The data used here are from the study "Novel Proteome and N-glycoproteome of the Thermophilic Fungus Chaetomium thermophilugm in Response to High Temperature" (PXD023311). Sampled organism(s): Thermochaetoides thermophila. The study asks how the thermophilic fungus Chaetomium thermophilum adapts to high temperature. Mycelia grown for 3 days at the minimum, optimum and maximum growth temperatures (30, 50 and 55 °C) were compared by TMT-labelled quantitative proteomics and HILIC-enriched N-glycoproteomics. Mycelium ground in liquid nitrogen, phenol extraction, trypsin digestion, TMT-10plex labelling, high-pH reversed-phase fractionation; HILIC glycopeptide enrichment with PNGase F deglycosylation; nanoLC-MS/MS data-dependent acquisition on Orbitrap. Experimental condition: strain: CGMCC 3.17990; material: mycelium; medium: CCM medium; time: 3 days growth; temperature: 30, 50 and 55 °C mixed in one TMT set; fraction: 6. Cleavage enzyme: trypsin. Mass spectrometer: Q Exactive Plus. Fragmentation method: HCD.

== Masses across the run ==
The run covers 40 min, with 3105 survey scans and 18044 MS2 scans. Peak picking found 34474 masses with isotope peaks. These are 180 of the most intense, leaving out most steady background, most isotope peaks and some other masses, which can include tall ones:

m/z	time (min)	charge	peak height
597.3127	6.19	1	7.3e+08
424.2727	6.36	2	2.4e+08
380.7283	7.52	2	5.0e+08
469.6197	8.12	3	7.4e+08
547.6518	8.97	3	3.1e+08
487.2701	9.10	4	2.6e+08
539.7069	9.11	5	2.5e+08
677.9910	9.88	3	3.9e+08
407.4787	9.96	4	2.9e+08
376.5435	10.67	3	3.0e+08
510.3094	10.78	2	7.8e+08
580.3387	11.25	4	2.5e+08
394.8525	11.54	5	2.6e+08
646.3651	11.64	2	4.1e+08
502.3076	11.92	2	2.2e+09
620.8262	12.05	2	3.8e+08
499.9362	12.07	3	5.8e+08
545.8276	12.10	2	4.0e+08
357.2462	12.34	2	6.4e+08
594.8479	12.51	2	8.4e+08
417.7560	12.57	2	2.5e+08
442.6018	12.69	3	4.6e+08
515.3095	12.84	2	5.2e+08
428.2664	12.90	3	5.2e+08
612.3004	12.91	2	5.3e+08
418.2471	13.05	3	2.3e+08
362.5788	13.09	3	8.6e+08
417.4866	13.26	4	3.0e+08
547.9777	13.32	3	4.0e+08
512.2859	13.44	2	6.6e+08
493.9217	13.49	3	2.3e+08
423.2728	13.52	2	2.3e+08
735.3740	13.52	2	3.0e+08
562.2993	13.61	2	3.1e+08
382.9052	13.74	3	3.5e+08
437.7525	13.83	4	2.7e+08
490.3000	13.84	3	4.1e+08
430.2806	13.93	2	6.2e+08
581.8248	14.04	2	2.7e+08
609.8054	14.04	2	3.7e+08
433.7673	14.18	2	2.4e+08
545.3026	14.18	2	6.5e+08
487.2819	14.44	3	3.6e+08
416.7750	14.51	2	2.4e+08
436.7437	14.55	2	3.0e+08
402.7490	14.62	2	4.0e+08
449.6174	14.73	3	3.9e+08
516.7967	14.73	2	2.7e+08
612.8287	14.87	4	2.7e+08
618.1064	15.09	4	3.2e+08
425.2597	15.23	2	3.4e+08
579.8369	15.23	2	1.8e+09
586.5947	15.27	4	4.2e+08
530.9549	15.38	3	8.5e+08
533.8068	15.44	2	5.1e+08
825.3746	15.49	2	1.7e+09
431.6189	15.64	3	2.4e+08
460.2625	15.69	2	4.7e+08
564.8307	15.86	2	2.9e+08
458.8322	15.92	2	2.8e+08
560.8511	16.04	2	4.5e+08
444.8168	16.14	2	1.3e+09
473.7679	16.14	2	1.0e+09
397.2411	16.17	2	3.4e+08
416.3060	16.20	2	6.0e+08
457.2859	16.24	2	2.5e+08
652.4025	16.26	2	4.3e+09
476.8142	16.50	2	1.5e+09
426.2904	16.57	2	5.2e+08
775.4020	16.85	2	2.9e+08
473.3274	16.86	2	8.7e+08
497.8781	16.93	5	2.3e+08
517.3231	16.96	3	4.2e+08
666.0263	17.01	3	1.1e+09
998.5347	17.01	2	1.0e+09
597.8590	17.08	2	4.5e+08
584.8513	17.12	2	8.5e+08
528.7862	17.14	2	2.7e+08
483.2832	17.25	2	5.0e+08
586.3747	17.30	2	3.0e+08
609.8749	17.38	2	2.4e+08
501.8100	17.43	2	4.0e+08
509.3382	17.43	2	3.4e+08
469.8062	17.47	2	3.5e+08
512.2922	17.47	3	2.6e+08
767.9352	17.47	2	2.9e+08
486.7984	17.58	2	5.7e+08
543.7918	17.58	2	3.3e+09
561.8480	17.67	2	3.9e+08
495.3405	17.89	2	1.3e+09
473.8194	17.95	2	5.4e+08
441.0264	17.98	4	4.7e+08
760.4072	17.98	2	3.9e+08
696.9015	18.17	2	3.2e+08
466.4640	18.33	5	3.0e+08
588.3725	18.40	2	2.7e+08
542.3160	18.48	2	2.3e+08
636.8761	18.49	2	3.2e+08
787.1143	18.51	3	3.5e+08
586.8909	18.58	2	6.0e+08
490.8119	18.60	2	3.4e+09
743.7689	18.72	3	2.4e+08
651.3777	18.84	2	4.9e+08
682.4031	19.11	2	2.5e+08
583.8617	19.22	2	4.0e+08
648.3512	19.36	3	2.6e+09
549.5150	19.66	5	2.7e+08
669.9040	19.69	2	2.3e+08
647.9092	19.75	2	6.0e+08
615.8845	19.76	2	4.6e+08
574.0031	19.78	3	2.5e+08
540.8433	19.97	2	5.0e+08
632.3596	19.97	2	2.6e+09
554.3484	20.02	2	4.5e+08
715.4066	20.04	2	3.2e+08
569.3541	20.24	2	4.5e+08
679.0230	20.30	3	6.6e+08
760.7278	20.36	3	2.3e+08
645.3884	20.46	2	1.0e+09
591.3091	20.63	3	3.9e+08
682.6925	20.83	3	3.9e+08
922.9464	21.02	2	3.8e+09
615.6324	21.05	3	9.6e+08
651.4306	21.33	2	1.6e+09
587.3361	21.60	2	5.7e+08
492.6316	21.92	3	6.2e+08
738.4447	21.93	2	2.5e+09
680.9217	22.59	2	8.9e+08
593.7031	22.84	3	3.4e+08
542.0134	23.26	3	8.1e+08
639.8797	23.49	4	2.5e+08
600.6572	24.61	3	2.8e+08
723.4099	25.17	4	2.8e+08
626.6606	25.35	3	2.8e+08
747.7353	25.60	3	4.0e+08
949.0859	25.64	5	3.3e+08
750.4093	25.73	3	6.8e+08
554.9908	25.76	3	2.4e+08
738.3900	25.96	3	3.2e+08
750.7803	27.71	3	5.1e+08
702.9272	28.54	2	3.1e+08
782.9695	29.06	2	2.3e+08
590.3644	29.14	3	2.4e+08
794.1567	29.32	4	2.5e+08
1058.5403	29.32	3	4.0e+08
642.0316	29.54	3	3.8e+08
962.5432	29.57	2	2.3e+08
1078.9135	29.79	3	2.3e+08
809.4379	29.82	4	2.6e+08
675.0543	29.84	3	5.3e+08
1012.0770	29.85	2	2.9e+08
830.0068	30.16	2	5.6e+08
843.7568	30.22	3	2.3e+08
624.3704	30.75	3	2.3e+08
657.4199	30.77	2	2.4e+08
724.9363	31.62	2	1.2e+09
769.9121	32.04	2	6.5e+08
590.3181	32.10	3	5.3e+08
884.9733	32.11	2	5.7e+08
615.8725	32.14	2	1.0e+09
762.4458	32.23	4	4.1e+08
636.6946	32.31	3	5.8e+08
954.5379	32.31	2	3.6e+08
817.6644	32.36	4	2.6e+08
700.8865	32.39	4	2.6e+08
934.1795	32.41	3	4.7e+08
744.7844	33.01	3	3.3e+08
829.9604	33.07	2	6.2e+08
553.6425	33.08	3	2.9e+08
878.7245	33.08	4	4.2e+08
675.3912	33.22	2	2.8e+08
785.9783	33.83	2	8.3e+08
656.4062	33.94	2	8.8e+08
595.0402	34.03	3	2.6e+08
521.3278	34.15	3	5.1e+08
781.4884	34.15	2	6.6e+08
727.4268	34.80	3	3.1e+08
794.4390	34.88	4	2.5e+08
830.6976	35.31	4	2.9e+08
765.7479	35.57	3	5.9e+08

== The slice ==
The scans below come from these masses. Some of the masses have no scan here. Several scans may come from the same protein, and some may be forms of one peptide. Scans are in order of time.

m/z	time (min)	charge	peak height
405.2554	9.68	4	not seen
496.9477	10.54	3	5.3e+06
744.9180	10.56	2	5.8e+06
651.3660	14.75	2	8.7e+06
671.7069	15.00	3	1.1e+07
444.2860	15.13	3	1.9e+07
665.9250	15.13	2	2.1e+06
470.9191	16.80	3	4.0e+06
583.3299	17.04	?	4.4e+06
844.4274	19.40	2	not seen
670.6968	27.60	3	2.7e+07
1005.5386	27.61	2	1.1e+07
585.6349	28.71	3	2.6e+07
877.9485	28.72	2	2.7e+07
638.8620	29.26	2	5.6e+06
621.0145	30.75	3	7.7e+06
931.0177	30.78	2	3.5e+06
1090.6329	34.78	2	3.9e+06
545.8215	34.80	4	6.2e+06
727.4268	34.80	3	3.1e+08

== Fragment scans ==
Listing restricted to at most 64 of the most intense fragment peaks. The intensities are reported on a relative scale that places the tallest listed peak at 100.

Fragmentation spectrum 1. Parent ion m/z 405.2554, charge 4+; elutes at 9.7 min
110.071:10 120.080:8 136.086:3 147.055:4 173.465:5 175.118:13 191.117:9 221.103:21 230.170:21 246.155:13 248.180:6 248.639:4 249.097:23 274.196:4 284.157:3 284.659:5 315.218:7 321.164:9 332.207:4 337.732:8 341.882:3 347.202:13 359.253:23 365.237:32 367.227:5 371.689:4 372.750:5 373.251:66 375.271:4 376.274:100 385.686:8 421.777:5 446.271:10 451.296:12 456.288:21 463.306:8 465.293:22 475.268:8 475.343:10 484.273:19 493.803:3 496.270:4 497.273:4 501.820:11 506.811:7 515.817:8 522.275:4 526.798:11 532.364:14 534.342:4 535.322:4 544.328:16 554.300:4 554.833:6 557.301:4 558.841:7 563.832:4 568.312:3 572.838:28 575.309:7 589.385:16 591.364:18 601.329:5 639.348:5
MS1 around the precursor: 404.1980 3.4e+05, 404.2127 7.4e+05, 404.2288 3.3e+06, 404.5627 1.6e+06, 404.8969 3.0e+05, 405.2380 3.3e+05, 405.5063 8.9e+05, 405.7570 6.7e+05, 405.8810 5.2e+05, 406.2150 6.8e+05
Peptide: no confident match

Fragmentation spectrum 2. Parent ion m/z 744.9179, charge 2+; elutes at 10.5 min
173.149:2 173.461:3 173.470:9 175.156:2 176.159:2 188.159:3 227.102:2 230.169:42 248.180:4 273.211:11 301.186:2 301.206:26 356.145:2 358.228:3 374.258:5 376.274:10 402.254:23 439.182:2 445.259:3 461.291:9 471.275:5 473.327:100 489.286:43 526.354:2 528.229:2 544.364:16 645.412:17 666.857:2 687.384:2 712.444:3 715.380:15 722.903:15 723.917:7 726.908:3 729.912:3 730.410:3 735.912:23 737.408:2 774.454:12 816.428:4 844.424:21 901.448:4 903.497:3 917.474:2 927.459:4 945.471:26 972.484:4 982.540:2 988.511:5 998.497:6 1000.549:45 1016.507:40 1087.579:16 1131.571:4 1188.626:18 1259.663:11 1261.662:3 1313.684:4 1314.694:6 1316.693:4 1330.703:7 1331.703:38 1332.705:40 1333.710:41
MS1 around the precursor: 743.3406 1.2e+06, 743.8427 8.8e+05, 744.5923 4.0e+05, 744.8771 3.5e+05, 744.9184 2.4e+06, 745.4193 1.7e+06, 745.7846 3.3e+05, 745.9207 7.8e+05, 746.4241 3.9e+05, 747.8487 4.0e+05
Peptide: (+229.16)-ATSPEETAPK(+229.16), probability 99%
From: Uncharacterized protein (CTHT_0011900, G0S106, Chaetomium thermophilum)
Explained peaks: 376.274 -> y1 | 473.327 -> y2 | 544.364 -> y3 | 645.412 -> y4 | 774.454 -> y5 | 903.497 -> y6 | 1000.549 -> y7 | 1087.579 -> y8 | 1188.626 -> y9 | 301.206 -> b1 | 402.254 -> b2 | 489.286 -> b3 | 715.380 -> b5 | 844.424 -> b6 | 945.471 -> b7 | 1016.507 -> b8 | 526.354 -> y3-H2O | 982.540 -> y7-H2O | 471.275 -> b3-H2O | 927.459 -> b7-H2O | 998.497 -> b8-H2O | 273.211 -> a1 | 374.258 -> a2 | 461.291 -> a3 | 687.384 -> a5 | 816.428 -> a6 | 917.474 -> a7 | 988.511 -> a8 | 735.912 -> p-H2O(2+) | 227.102 -> internal PE | 356.145 -> internal PEE | 528.229 -> internal PEETA | 230.169 -> tag ion

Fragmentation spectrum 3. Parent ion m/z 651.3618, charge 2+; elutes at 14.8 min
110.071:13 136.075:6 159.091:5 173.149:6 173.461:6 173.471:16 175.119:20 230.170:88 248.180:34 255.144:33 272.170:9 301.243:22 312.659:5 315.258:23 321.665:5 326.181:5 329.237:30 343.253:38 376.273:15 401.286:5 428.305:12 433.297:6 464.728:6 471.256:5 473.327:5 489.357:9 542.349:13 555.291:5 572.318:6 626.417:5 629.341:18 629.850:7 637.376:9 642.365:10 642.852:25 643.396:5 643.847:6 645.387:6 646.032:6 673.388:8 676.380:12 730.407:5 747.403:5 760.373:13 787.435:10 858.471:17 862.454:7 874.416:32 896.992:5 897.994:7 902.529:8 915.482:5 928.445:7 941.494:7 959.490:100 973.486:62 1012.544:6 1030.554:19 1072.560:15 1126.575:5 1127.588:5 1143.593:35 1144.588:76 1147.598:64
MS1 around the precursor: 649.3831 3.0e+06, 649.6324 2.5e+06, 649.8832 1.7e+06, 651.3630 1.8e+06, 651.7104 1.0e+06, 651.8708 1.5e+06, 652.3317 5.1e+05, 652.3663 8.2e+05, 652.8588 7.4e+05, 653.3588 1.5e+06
Peptide: (+229.16)-VVNMGGATAPR, probability 99%
From: D-lactate dehydrogenase (cytochrome) (CTHT_0012930, G0S1A7, Chaetomium thermophilum)
Explained peaks: 175.119 -> y1 | 272.170 -> y2 | 572.318 -> y6 | 629.341 -> y7 | 760.373 -> y8 | 874.416 -> y9 | 973.486 -> y10 | 329.237 -> b1 | 428.305 -> b2 | 542.349 -> b3 | 673.388 -> b4 | 730.407 -> b5 | 787.435 -> b6 | 858.471 -> b7 | 1030.554 -> b9 | 255.144 -> y2-NH3 | 326.181 -> y3-NH3 | 555.291 -> y6-NH3 | 941.494 -> b8-H2O | 1012.544 -> b9-H2O | 301.243 -> a1 | 642.365 -> p-H2O(2+) | 642.852 -> p-NH3(2+) | 230.170 -> tag ion

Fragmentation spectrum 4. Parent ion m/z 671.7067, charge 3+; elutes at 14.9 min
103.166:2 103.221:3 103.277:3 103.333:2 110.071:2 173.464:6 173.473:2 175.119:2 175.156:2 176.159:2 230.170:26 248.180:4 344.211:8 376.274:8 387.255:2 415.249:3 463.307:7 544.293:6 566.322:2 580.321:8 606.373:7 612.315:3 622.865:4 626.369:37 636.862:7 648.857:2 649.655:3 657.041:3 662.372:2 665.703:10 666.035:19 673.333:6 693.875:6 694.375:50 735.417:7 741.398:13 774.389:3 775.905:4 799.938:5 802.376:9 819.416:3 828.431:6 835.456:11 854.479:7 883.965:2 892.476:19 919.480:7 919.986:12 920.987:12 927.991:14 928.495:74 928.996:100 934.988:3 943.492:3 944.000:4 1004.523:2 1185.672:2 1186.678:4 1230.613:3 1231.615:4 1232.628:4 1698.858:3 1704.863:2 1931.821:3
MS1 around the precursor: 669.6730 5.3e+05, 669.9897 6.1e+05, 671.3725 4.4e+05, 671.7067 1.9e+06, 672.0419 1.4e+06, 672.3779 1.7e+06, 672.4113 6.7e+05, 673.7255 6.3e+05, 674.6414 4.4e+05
Peptide: (+229.16)-NAEEEK(+229.16)IDYSK(+229.16), probability 99%
From: Uncharacterized protein (CTHT_0011900, G0S106, Chaetomium thermophilum)
Explained peaks: 376.274 -> y1 | 463.307 -> y2 | 626.369 -> y3 | 741.398 -> y4 | 854.479 -> y5 | 606.373 -> y6(2+) | 735.417 -> y8(2+) | 799.938 -> y9(2+) | 835.456 -> y10(2+) | 344.211 -> b1 | 415.249 -> b2 | 544.293 -> b3 | 673.333 -> b4 | 802.376 -> b5 | 580.321 -> b6(2+) | 636.862 -> b7(2+) | 694.375 -> b8(2+) | 775.905 -> b9(2+) | 819.416 -> b10(2+) | 662.372 -> y7-NH3(2+) | 387.255 -> a2 | 665.703 -> p-H2O(3+) | 666.035 -> p-NH3(3+) | 230.170 -> tag ion

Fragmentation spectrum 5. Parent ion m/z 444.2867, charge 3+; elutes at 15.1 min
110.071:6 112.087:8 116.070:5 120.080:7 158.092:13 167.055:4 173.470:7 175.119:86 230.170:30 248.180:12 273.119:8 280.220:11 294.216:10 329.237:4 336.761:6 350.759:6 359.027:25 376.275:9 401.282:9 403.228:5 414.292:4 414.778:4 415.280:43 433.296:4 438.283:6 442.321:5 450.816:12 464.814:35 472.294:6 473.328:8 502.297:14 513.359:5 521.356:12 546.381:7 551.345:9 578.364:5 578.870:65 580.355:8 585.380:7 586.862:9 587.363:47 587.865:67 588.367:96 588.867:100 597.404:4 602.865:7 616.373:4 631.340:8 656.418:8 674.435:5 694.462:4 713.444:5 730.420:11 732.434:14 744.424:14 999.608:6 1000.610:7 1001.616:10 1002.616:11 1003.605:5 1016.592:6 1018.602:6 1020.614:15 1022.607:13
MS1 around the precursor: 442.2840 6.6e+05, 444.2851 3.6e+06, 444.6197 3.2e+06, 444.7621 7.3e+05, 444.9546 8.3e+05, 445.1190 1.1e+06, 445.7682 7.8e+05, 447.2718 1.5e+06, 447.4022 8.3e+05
Peptide: (+229.16)-K(+229.16)LEVIDR, probability 99%
From: Eukaryotic translation initiation factor 3 subunit D (CTHT_0003590, G0RZN4, Chaetomium thermophilum)
Explained peaks: 175.119 -> y1 | 403.228 -> y3 | 502.297 -> y4 | 631.340 -> y5 | 744.424 -> y6 | 294.216 -> b1(2+) | 350.759 -> b2(2+) | 415.280 -> b3(2+) | 464.814 -> b4(2+) | 521.356 -> b5(2+) | 578.870 -> b6(2+) | 158.092 -> y1-NH3 | 273.119 -> y2-NH3 | 438.283 -> p-H2O(3+) | 112.087 -> immonium R-NH3 | 230.170 -> tag ion

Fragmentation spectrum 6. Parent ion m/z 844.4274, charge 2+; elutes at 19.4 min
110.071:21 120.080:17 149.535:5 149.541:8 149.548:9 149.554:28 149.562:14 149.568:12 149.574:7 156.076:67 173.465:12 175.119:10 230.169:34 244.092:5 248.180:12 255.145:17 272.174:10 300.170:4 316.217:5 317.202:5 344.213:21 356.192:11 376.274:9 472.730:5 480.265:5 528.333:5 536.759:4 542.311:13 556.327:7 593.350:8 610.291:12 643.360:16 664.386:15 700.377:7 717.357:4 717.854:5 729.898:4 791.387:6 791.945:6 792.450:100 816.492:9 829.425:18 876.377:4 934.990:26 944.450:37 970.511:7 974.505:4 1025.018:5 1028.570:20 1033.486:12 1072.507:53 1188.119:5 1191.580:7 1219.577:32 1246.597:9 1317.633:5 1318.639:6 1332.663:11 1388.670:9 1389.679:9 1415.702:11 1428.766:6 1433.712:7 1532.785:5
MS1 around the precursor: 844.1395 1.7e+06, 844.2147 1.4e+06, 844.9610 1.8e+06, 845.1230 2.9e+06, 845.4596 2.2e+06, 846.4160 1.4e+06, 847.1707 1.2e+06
Peptide: (+229.16)-NPTTGEDQFITVH, probability 99%
From: Eukaryotic translation initiation factor 3 subunit D (CTHT_0003590, G0RZN4, Chaetomium thermophilum)
Explained peaks: 156.076 -> y1 | 255.145 -> y2 | 356.192 -> y3 | 344.213 -> b1 | 542.311 -> b3 | 643.360 -> b4 | 700.377 -> b5 | 829.425 -> b6 | 944.450 -> b7 | 1072.507 -> b8 | 1219.577 -> b9 | 1332.663 -> b10 | 1433.712 -> b11 | 1532.785 -> b12 | 1415.702 -> b11-H2O | 316.217 -> a1 | 1191.580 -> a9 | 244.092 -> internal DQ | 110.071 -> immonium H | 120.080 -> immonium F | 230.169 -> tag ion

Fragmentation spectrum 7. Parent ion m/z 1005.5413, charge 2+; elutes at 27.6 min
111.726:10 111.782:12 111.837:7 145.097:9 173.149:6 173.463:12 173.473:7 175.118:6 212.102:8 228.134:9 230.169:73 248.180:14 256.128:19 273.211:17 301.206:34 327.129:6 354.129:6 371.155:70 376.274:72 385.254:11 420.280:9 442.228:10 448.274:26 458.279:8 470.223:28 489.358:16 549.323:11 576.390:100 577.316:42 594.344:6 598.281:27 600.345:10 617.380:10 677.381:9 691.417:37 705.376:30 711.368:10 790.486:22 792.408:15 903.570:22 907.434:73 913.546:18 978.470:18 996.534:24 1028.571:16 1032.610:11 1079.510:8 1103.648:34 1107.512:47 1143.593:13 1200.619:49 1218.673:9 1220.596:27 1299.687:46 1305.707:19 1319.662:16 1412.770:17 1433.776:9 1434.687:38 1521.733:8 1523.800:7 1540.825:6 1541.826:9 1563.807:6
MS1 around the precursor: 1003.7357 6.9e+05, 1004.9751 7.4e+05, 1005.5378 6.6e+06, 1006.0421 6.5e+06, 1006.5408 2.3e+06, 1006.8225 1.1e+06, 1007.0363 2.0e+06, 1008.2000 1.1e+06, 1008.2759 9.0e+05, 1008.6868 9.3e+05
Peptide: (+229.16)-AFEQSDAELVDSIK(+229.16), probability 99%
From: Signal recognition particle subunit SRP68 (CTHT_0033730, G0S5V2, Chaetomium thermophilum)
Explained peaks: 376.274 -> y1 | 489.358 -> y2 | 576.390 -> y3 | 691.417 -> y4 | 790.486 -> y5 | 903.570 -> y6 | 1032.610 -> y7 | 1103.648 -> y8 | 1218.673 -> y9 | 1305.707 -> y10 | 1433.776 -> y11 | 301.206 -> b1 | 448.274 -> b2 | 577.316 -> b3 | 705.376 -> b4 | 792.408 -> b5 | 907.434 -> b6 | 978.470 -> b7 | 1107.512 -> b8 | 1220.596 -> b9 | 1319.662 -> b10 | 1434.687 -> b11 | 1521.733 -> b12 | 273.211 -> a1 | 420.280 -> a2 | 549.323 -> a3 | 677.381 -> a4 | 1079.510 -> a8 | 996.534 -> p-H2O(2+) | 230.169 -> tag ion

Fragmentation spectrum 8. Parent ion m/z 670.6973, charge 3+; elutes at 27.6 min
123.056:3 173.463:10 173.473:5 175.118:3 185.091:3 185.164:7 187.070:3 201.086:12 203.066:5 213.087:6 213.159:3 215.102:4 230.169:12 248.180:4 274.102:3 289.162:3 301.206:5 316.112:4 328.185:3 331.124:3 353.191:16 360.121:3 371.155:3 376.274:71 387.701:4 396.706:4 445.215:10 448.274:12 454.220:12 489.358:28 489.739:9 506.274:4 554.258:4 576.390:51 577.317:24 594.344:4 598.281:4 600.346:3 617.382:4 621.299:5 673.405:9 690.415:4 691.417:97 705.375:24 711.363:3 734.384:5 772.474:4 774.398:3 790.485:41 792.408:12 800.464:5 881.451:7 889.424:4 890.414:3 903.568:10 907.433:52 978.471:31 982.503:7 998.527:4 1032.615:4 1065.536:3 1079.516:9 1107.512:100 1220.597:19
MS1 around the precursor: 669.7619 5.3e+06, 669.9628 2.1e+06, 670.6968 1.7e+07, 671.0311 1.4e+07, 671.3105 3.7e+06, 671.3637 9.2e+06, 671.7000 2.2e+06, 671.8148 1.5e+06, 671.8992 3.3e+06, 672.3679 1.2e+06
Same neutral mass as scan 7, at another charge and at about the same time. Recurring here: that scan's b9, y1, y2, y3, y4, y5, y6 and y7.
Peptide: (+229.16)-AFEQSDAELVDSIK(+229.16), probability 99%
From: Signal recognition particle subunit SRP68 (CTHT_0033730, G0S5V2, Chaetomium thermophilum)
Explained peaks: 376.274 -> y1 | 489.358 -> y2 | 576.390 -> y3 | 691.417 -> y4 | 790.485 -> y5 | 903.568 -> y6 | 1032.615 -> y7 | 301.206 -> b1 | 448.274 -> b2 | 577.317 -> b3 | 705.375 -> b4 | 792.408 -> b5 | 907.433 -> b6 | 978.471 -> b7 | 1107.512 -> b8 | 1220.597 -> b9 | 673.405 -> y4-H2O | 772.474 -> y5-H2O | 774.398 -> b5-H2O | 889.424 -> b6-H2O | 890.414 -> b6-NH3 | 1079.516 -> a8 | 185.164 -> internal LV-CO | 187.070 -> internal DA | 201.086 -> internal AE | 203.066 -> internal SD | 213.159 -> internal LV | 215.102 -> internal VD | 274.102 -> internal SDA | 316.112 -> internal DAE | 328.185 -> internal LVD | 331.124 -> internal QSD | 230.169 -> tag ion

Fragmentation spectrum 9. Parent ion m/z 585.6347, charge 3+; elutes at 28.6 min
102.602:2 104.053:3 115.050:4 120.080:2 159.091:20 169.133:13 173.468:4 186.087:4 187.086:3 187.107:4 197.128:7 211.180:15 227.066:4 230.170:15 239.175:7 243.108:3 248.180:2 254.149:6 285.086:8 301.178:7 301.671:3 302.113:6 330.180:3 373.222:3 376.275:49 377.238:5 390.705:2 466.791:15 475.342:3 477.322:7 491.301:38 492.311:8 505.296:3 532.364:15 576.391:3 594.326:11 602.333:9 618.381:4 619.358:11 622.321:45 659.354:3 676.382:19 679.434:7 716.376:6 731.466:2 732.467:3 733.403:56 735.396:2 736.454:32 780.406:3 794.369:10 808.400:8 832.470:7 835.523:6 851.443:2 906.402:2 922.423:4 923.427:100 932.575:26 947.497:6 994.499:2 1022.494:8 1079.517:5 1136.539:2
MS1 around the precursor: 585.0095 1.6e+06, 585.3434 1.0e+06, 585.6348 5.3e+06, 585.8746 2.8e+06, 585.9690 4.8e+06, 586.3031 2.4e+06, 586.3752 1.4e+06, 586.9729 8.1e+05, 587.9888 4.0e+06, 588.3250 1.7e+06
Peptide: (+229.16)-FNMWDVGGQDK(+229.16), probability 99%
From: Putative ADP-ribosylation factor (CTHT_0041850, G0SAD1, Chaetomium thermophilum)
Explained peaks: 376.275 -> y1 | 491.301 -> y2 | 619.358 -> y3 | 676.382 -> y4 | 733.403 -> y5 | 832.470 -> y6 | 947.497 -> y7 | 377.238 -> b1 | 622.321 -> b3 | 808.400 -> b4 | 923.427 -> b5 | 1022.494 -> b6 | 1079.517 -> b7 | 1136.539 -> b8 | 602.333 -> y3-NH3 | 301.178 -> y3-H2O(2+) | 301.671 -> y3-NH3(2+) | 659.354 -> y4-NH3 | 330.180 -> y4-NH3(2+) | 716.376 -> y5-NH3 | 906.402 -> b5-NH3 | 594.326 -> a3 | 780.406 -> a4 | 994.499 -> a6 | 115.050 -> internal GG | 186.087 -> internal GQ | 243.108 -> internal GGQ | 302.113 -> internal WD | 104.053 -> immonium M | 120.080 -> immonium F | 159.091 -> immonium W | 230.170 -> tag ion

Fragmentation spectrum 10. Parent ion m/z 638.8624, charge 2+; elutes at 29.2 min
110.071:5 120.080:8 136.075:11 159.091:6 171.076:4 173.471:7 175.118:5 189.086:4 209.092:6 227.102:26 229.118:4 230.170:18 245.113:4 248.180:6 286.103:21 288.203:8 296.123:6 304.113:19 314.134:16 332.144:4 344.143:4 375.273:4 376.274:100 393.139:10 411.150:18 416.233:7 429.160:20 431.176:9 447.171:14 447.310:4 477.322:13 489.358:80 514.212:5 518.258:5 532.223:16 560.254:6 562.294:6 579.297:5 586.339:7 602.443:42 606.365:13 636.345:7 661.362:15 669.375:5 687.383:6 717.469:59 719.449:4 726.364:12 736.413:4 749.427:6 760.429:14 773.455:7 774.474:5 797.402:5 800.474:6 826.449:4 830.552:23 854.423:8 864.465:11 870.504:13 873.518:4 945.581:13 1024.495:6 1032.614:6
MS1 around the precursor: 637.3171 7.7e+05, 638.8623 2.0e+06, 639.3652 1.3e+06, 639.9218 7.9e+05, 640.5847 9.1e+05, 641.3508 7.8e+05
Peptide: (+42.01)-TTSDLDLLK(+229.16), probability 99%
From: C2H2-type domain-containing protein (CTHT_0063690, G0SEG7, Chaetomium thermophilum)
Explained peaks: 376.274 -> y1 | 489.358 -> y2 | 602.443 -> y3 | 717.469 -> y4 | 830.552 -> y5 | 945.581 -> y6 | 1032.614 -> y7 | 245.113 -> b2 | 332.144 -> b3 | 447.171 -> b4 | 560.254 -> b5 | 227.102 -> b2-H2O | 314.134 -> b3-H2O | 429.160 -> b4-H2O | 171.076 -> internal TS-H2O | 189.086 -> internal TS | 229.118 -> internal DL | 286.103 -> internal TSD-H2O | 304.113 -> internal TSD | 344.143 -> internal DLD | 431.176 -> internal SDLD | 230.170 -> tag ion

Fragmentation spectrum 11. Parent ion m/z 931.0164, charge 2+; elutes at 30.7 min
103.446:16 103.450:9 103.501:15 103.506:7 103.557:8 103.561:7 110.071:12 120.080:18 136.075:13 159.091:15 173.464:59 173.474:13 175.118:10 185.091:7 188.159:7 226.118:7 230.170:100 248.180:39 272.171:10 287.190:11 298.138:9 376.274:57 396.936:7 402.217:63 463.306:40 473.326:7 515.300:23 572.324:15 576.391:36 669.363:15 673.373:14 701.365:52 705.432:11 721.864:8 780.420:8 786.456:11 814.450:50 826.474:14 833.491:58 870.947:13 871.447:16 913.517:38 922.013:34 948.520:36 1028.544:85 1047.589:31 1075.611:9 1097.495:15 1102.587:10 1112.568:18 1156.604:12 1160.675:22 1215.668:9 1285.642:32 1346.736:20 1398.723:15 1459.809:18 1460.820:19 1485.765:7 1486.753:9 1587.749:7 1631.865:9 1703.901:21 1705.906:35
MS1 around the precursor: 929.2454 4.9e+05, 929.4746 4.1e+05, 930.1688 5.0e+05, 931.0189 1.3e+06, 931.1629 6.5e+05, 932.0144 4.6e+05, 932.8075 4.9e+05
Peptide: (+229.16)-GDLGEIVDQELSK(+229.16), probability 99%
From: Uncharacterized protein (CTHT_0011900, G0S106, Chaetomium thermophilum)
Explained peaks: 376.274 -> y1 | 463.306 -> y2 | 576.391 -> y3 | 705.432 -> y4 | 833.491 -> y5 | 948.520 -> y6 | 1047.589 -> y7 | 1160.675 -> y8 | 1346.736 -> y10 | 1459.809 -> y11 | 287.190 -> b1 | 402.217 -> b2 | 515.300 -> b3 | 572.324 -> b4 | 701.365 -> b5 | 814.450 -> b6 | 913.517 -> b7 | 1028.544 -> b8 | 1156.604 -> b9 | 1285.642 -> b10 | 1398.723 -> b11 | 1485.765 -> b12 | 673.373 -> a5 | 786.456 -> a6 | 922.013 -> p-H2O(2+) | 230.170 -> tag ion | 1460.820 -> y11 isotope

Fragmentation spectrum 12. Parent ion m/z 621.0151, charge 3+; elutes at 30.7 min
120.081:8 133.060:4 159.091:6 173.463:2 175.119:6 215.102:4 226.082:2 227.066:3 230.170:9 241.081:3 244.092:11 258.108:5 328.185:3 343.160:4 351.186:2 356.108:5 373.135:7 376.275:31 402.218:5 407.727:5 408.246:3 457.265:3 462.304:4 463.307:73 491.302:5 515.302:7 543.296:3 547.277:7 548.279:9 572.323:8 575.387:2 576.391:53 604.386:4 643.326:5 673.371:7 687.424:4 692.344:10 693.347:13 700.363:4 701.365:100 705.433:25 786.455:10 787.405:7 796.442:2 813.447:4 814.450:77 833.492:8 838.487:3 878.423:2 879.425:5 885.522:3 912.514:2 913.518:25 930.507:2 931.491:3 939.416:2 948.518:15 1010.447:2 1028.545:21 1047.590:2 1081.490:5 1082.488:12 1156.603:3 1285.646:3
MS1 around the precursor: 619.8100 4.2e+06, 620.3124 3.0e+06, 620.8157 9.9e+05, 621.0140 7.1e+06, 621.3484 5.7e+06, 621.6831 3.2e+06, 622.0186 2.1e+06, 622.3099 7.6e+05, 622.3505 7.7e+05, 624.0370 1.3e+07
Same neutral mass as scan 11, in a different charge state and at about the same time. Shared peaks include scan 11's b10, y1, y2, y3, y4, y5, y6 and y7.
Peptide: (+229.16)-GDLGEIVDQELSK(+229.16), probability 99%
From: Uncharacterized protein (CTHT_0011900, G0S106, Chaetomium thermophilum)
Explained peaks: 376.275 -> y1 | 463.307 -> y2 | 576.391 -> y3 | 705.433 -> y4 | 833.492 -> y5 | 948.518 -> y6 | 1047.590 -> y7 | 402.218 -> b2 | 515.302 -> b3 | 572.323 -> b4 | 701.365 -> b5 | 814.450 -> b6 | 913.518 -> b7 | 1028.545 -> b8 | 1156.603 -> b9 | 1285.646 -> b10 | 687.424 -> y4-H2O | 408.246 -> y5-H2O(2+) | 930.507 -> y6-H2O | 931.491 -> y6-NH3 | 796.442 -> b6-H2O | 673.371 -> a5 | 786.455 -> a6 | 885.522 -> a7 | 215.102 -> internal VD | 244.092 -> internal DQ | 258.108 -> internal QE | 328.185 -> internal IVD | 343.160 -> internal VDQ | 373.135 -> internal DQE | 230.170 -> tag ion

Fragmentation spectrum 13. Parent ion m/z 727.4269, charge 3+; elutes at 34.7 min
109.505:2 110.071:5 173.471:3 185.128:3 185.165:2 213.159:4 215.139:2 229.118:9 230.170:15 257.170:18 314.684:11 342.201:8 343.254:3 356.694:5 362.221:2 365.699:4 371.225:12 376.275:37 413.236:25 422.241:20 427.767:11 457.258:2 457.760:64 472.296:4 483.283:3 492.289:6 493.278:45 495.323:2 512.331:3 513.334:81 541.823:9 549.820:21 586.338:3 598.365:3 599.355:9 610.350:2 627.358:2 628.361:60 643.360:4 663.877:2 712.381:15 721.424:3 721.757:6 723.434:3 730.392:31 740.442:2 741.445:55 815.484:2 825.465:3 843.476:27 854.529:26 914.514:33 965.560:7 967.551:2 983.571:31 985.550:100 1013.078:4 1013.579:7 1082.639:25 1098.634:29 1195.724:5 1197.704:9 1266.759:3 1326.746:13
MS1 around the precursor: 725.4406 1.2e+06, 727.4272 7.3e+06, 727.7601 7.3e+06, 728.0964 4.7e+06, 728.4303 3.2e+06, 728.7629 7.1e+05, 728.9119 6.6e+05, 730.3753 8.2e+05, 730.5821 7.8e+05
Peptide: (+229.16)-LENGSLAAIVEIIDHK(+229.16), probability 99%
From: 60S ribosomal protein L14-like protein (CTHT_0014490, G0S1R0, Chaetomium thermophilum)
Explained peaks: 376.275 -> y1 | 513.334 -> y2 | 257.170 -> y2(2+) | 628.361 -> y3 | 314.684 -> y3(2+) | 741.445 -> y4 | 371.225 -> y4(2+) | 854.529 -> y5 | 427.767 -> y5(2+) | 983.571 -> y6 | 492.289 -> y6(2+) | 1082.639 -> y7 | 541.823 -> y7(2+) | 1195.724 -> y8 | 598.365 -> y8(2+) | 1266.759 -> y9 | 343.254 -> b1 | 472.296 -> b2 | 586.338 -> b3 | 643.360 -> b4 | 730.392 -> b5 | 843.476 -> b6 | 914.514 -> b7 | 985.550 -> b8 | 1098.634 -> b9 | 1197.704 -> b10 | 1326.746 -> b11 | 495.323 -> y2-H2O | 610.350 -> y3-H2O | 723.434 -> y4-H2O | 362.221 -> y4-H2O(2+) | 965.560 -> y6-H2O | 483.283 -> y6-H2O(2+) | 712.381 -> b5-H2O | 825.465 -> b6-H2O | 815.484 -> a6 | 721.424 -> p-H2O(3+) | 721.757 -> p-NH3(3+) | 185.128 -> internal LA | 185.165 -> internal IV-CO | 213.159 -> internal IV | 229.118 -> internal VE | 342.201 -> internal IVE | 413.236 -> internal AIVE | 110.071 -> immonium H | 230.170 -> tag ion

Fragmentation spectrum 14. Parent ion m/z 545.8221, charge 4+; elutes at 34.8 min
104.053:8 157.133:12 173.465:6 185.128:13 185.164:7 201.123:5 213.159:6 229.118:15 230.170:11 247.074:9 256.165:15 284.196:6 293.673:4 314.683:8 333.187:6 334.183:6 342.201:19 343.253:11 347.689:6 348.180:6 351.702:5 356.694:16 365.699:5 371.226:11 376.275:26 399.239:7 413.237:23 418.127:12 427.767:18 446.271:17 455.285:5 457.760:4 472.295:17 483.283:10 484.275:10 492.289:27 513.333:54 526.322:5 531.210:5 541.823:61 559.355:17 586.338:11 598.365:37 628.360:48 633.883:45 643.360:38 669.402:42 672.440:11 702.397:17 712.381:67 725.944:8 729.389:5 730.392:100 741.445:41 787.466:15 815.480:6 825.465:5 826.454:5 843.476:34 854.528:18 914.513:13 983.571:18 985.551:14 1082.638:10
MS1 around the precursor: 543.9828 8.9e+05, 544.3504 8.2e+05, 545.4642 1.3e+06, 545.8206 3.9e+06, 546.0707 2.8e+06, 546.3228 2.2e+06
The same neutral mass as scan 13, in a different charge state and at about the same time. The peaks in common include scan 13's y4(2+), y5, y5(2+), y6, y6(2+), y7, y7(2+) and y8(2+).
Peptide: (+229.16)-LENGSLAAIVEIIDHK(+229.16), probability 99%
From: 60S ribosomal protein L14-like protein (CTHT_0014490, G0S1R0, Chaetomium thermophilum)
Explained peaks: 376.275 -> y1 | 513.333 -> y2 | 628.360 -> y3 | 314.683 -> y3(2+) | 741.445 -> y4 | 371.226 -> y4(2+) | 854.528 -> y5 | 427.767 -> y5(2+) | 983.571 -> y6 | 492.289 -> y6(2+) | 1082.638 -> y7 | 541.823 -> y7(2+) | 598.365 -> y8(2+) | 633.883 -> y9(2+) | 669.402 -> y10(2+) | 725.944 -> y11(2+) | 343.253 -> b1 | 472.295 -> b2 | 586.338 -> b3 | 643.360 -> b4 | 730.392 -> b5 | 843.476 -> b6 | 914.513 -> b7 | 985.551 -> b8 | 483.283 -> y6-H2O(2+) | 712.381 -> b5-H2O | 825.465 -> b6-H2O | 826.454 -> b6-NH3 | 702.397 -> a5 | 815.480 -> a6 | 157.133 -> internal LA-CO | 185.128 -> internal LA | 185.164 -> internal IV-CO | 201.123 -> internal SL | 213.159 -> internal IV | 229.118 -> internal VE | 256.165 -> internal LAA | 284.196 -> internal AIV | 342.201 -> internal IVE | 413.237 -> internal AIVE | 455.285 -> internal IVEI | 230.170 -> tag ion

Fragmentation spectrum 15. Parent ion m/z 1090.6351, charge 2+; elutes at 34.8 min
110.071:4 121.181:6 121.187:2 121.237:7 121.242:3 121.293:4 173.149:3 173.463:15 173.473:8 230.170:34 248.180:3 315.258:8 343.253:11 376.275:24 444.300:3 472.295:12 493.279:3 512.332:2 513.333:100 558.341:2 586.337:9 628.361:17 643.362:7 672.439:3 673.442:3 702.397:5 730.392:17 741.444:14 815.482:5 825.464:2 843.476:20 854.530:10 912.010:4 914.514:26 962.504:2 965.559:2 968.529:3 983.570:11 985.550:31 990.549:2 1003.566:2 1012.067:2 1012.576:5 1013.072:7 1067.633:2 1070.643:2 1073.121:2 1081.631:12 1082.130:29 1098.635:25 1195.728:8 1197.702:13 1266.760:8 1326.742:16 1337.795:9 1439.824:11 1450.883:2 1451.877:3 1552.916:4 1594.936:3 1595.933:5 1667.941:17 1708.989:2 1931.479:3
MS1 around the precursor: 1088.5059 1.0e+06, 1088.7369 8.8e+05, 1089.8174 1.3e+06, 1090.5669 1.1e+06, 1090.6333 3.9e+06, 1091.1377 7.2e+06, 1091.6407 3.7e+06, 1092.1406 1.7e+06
Same neutral mass as scan 13, in a different charge state and at about the same time. The peaks in common include scan 13's y1, y2, y3, y4, y5, y6, y8 and y9.
Peptide: (+229.16)-LENGSLAAIVEIIDHK(+229.16), probability 99%
From: 60S ribosomal protein L14-like protein (CTHT_0014490, G0S1R0, Chaetomium thermophilum)
Explained peaks: 376.275 -> y1 | 513.333 -> y2 | 628.361 -> y3 | 741.444 -> y4 | 854.530 -> y5 | 983.570 -> y6 | 1195.728 -> y8 | 1266.760 -> y9 | 1337.795 -> y10 | 1450.883 -> y11 | 1594.936 -> y13 | 1708.989 -> y14 | 343.253 -> b1 | 472.295 -> b2 | 586.337 -> b3 | 643.362 -> b4 | 730.392 -> b5 | 843.476 -> b6 | 914.514 -> b7 | 985.550 -> b8 | 1098.635 -> b9 | 1197.702 -> b10 | 1326.742 -> b11 | 1439.824 -> b12 | 1552.916 -> b13 | 1667.941 -> b14 | 965.559 -> y6-H2O | 825.464 -> b6-H2O | 968.529 -> b8-NH3 | 315.258 -> a1 | 444.300 -> a2 | 558.341 -> a3 | 702.397 -> a5 | 815.482 -> a6 | 1070.643 -> a9 | 1081.631 -> p-H2O(2+) | 1082.130 -> p-NH3(2+) | 110.071 -> immonium H | 230.170 -> tag ion | 1451.877 -> y11 isotope | 1595.933 -> y13 isotope

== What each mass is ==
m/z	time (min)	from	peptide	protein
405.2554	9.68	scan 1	unknown	-
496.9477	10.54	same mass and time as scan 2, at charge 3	(+229.16)-ATSPEETAPK(+229.16)	Uncharacterized protein (G0S106)
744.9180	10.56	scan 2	(+229.16)-ATSPEETAPK(+229.16)	Uncharacterized protein (G0S106)
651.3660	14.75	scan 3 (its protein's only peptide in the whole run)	(+229.16)-VVNMGGATAPR	D-lactate dehydrogenase (cytochrome) (G0S1A7) (rests on one peptide)
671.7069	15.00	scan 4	(+229.16)-NAEEEK(+229.16)IDYSK(+229.16)	Uncharacterized protein (G0S106)
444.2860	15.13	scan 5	(+229.16)-K(+229.16)LEVIDR	Eukaryotic translation initiation factor 3 subunit D (G0RZN4)
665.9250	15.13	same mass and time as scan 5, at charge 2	(+229.16)-K(+229.16)LEVIDR	Eukaryotic translation initiation factor 3 subunit D (G0RZN4)
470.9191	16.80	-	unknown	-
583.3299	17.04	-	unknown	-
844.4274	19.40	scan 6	(+229.16)-NPTTGEDQFITVH	Eukaryotic translation initiation factor 3 subunit D (G0RZN4)
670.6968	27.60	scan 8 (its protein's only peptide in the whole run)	(+229.16)-AFEQSDAELVDSIK(+229.16)	Signal recognition particle subunit SRP68 (G0S5V2) (rests on one peptide)
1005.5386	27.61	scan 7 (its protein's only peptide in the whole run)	(+229.16)-AFEQSDAELVDSIK(+229.16)	Signal recognition particle subunit SRP68 (G0S5V2) (rests on one peptide)
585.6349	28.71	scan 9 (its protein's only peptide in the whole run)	(+229.16)-FNMWDVGGQDK(+229.16)	Putative ADP-ribosylation factor (G0SAD1) (rests on one peptide)
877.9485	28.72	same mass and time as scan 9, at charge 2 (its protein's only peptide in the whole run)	(+229.16)-FNMWDVGGQDK(+229.16)	Putative ADP-ribosylation factor (G0SAD1) (rests on one peptide)
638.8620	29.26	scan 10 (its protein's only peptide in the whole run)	(+42.01)-TTSDLDLLK(+229.16)	C2H2-type domain-containing protein (G0SEG7) (rests on one peptide)
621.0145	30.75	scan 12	(+229.16)-GDLGEIVDQELSK(+229.16)	Uncharacterized protein (G0S106)
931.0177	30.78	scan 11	(+229.16)-GDLGEIVDQELSK(+229.16)	Uncharacterized protein (G0S106)
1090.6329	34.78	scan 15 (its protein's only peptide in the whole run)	(+229.16)-LENGSLAAIVEIIDHK(+229.16)	60S ribosomal protein L14-like protein (G0S1R0) (rests on one peptide)
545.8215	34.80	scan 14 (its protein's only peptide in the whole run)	(+229.16)-LENGSLAAIVEIIDHK(+229.16)	60S ribosomal protein L14-like protein (G0S1R0) (rests on one peptide)
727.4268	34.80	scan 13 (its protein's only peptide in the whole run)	(+229.16)-LENGSLAAIVEIIDHK(+229.16)	60S ribosomal protein L14-like protein (G0S1R0) (rests on one peptide)

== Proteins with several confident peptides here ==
- Scans 2, 4, 11 and 12: 3 peptides of Uncharacterized protein (CTHT_0011900, G0S106, Chaetomium thermophilum). These scans cover residues 23-32, 814-826 and 998-1008 of its 1050 residues.
- Scans 5 and 6: 2 peptides of Eukaryotic translation initiation factor 3 subunit D (CTHT_0003590, G0RZN4, Chaetomium thermophilum). These scans cover residues 234-240 and 408-420 of its 1494 residues.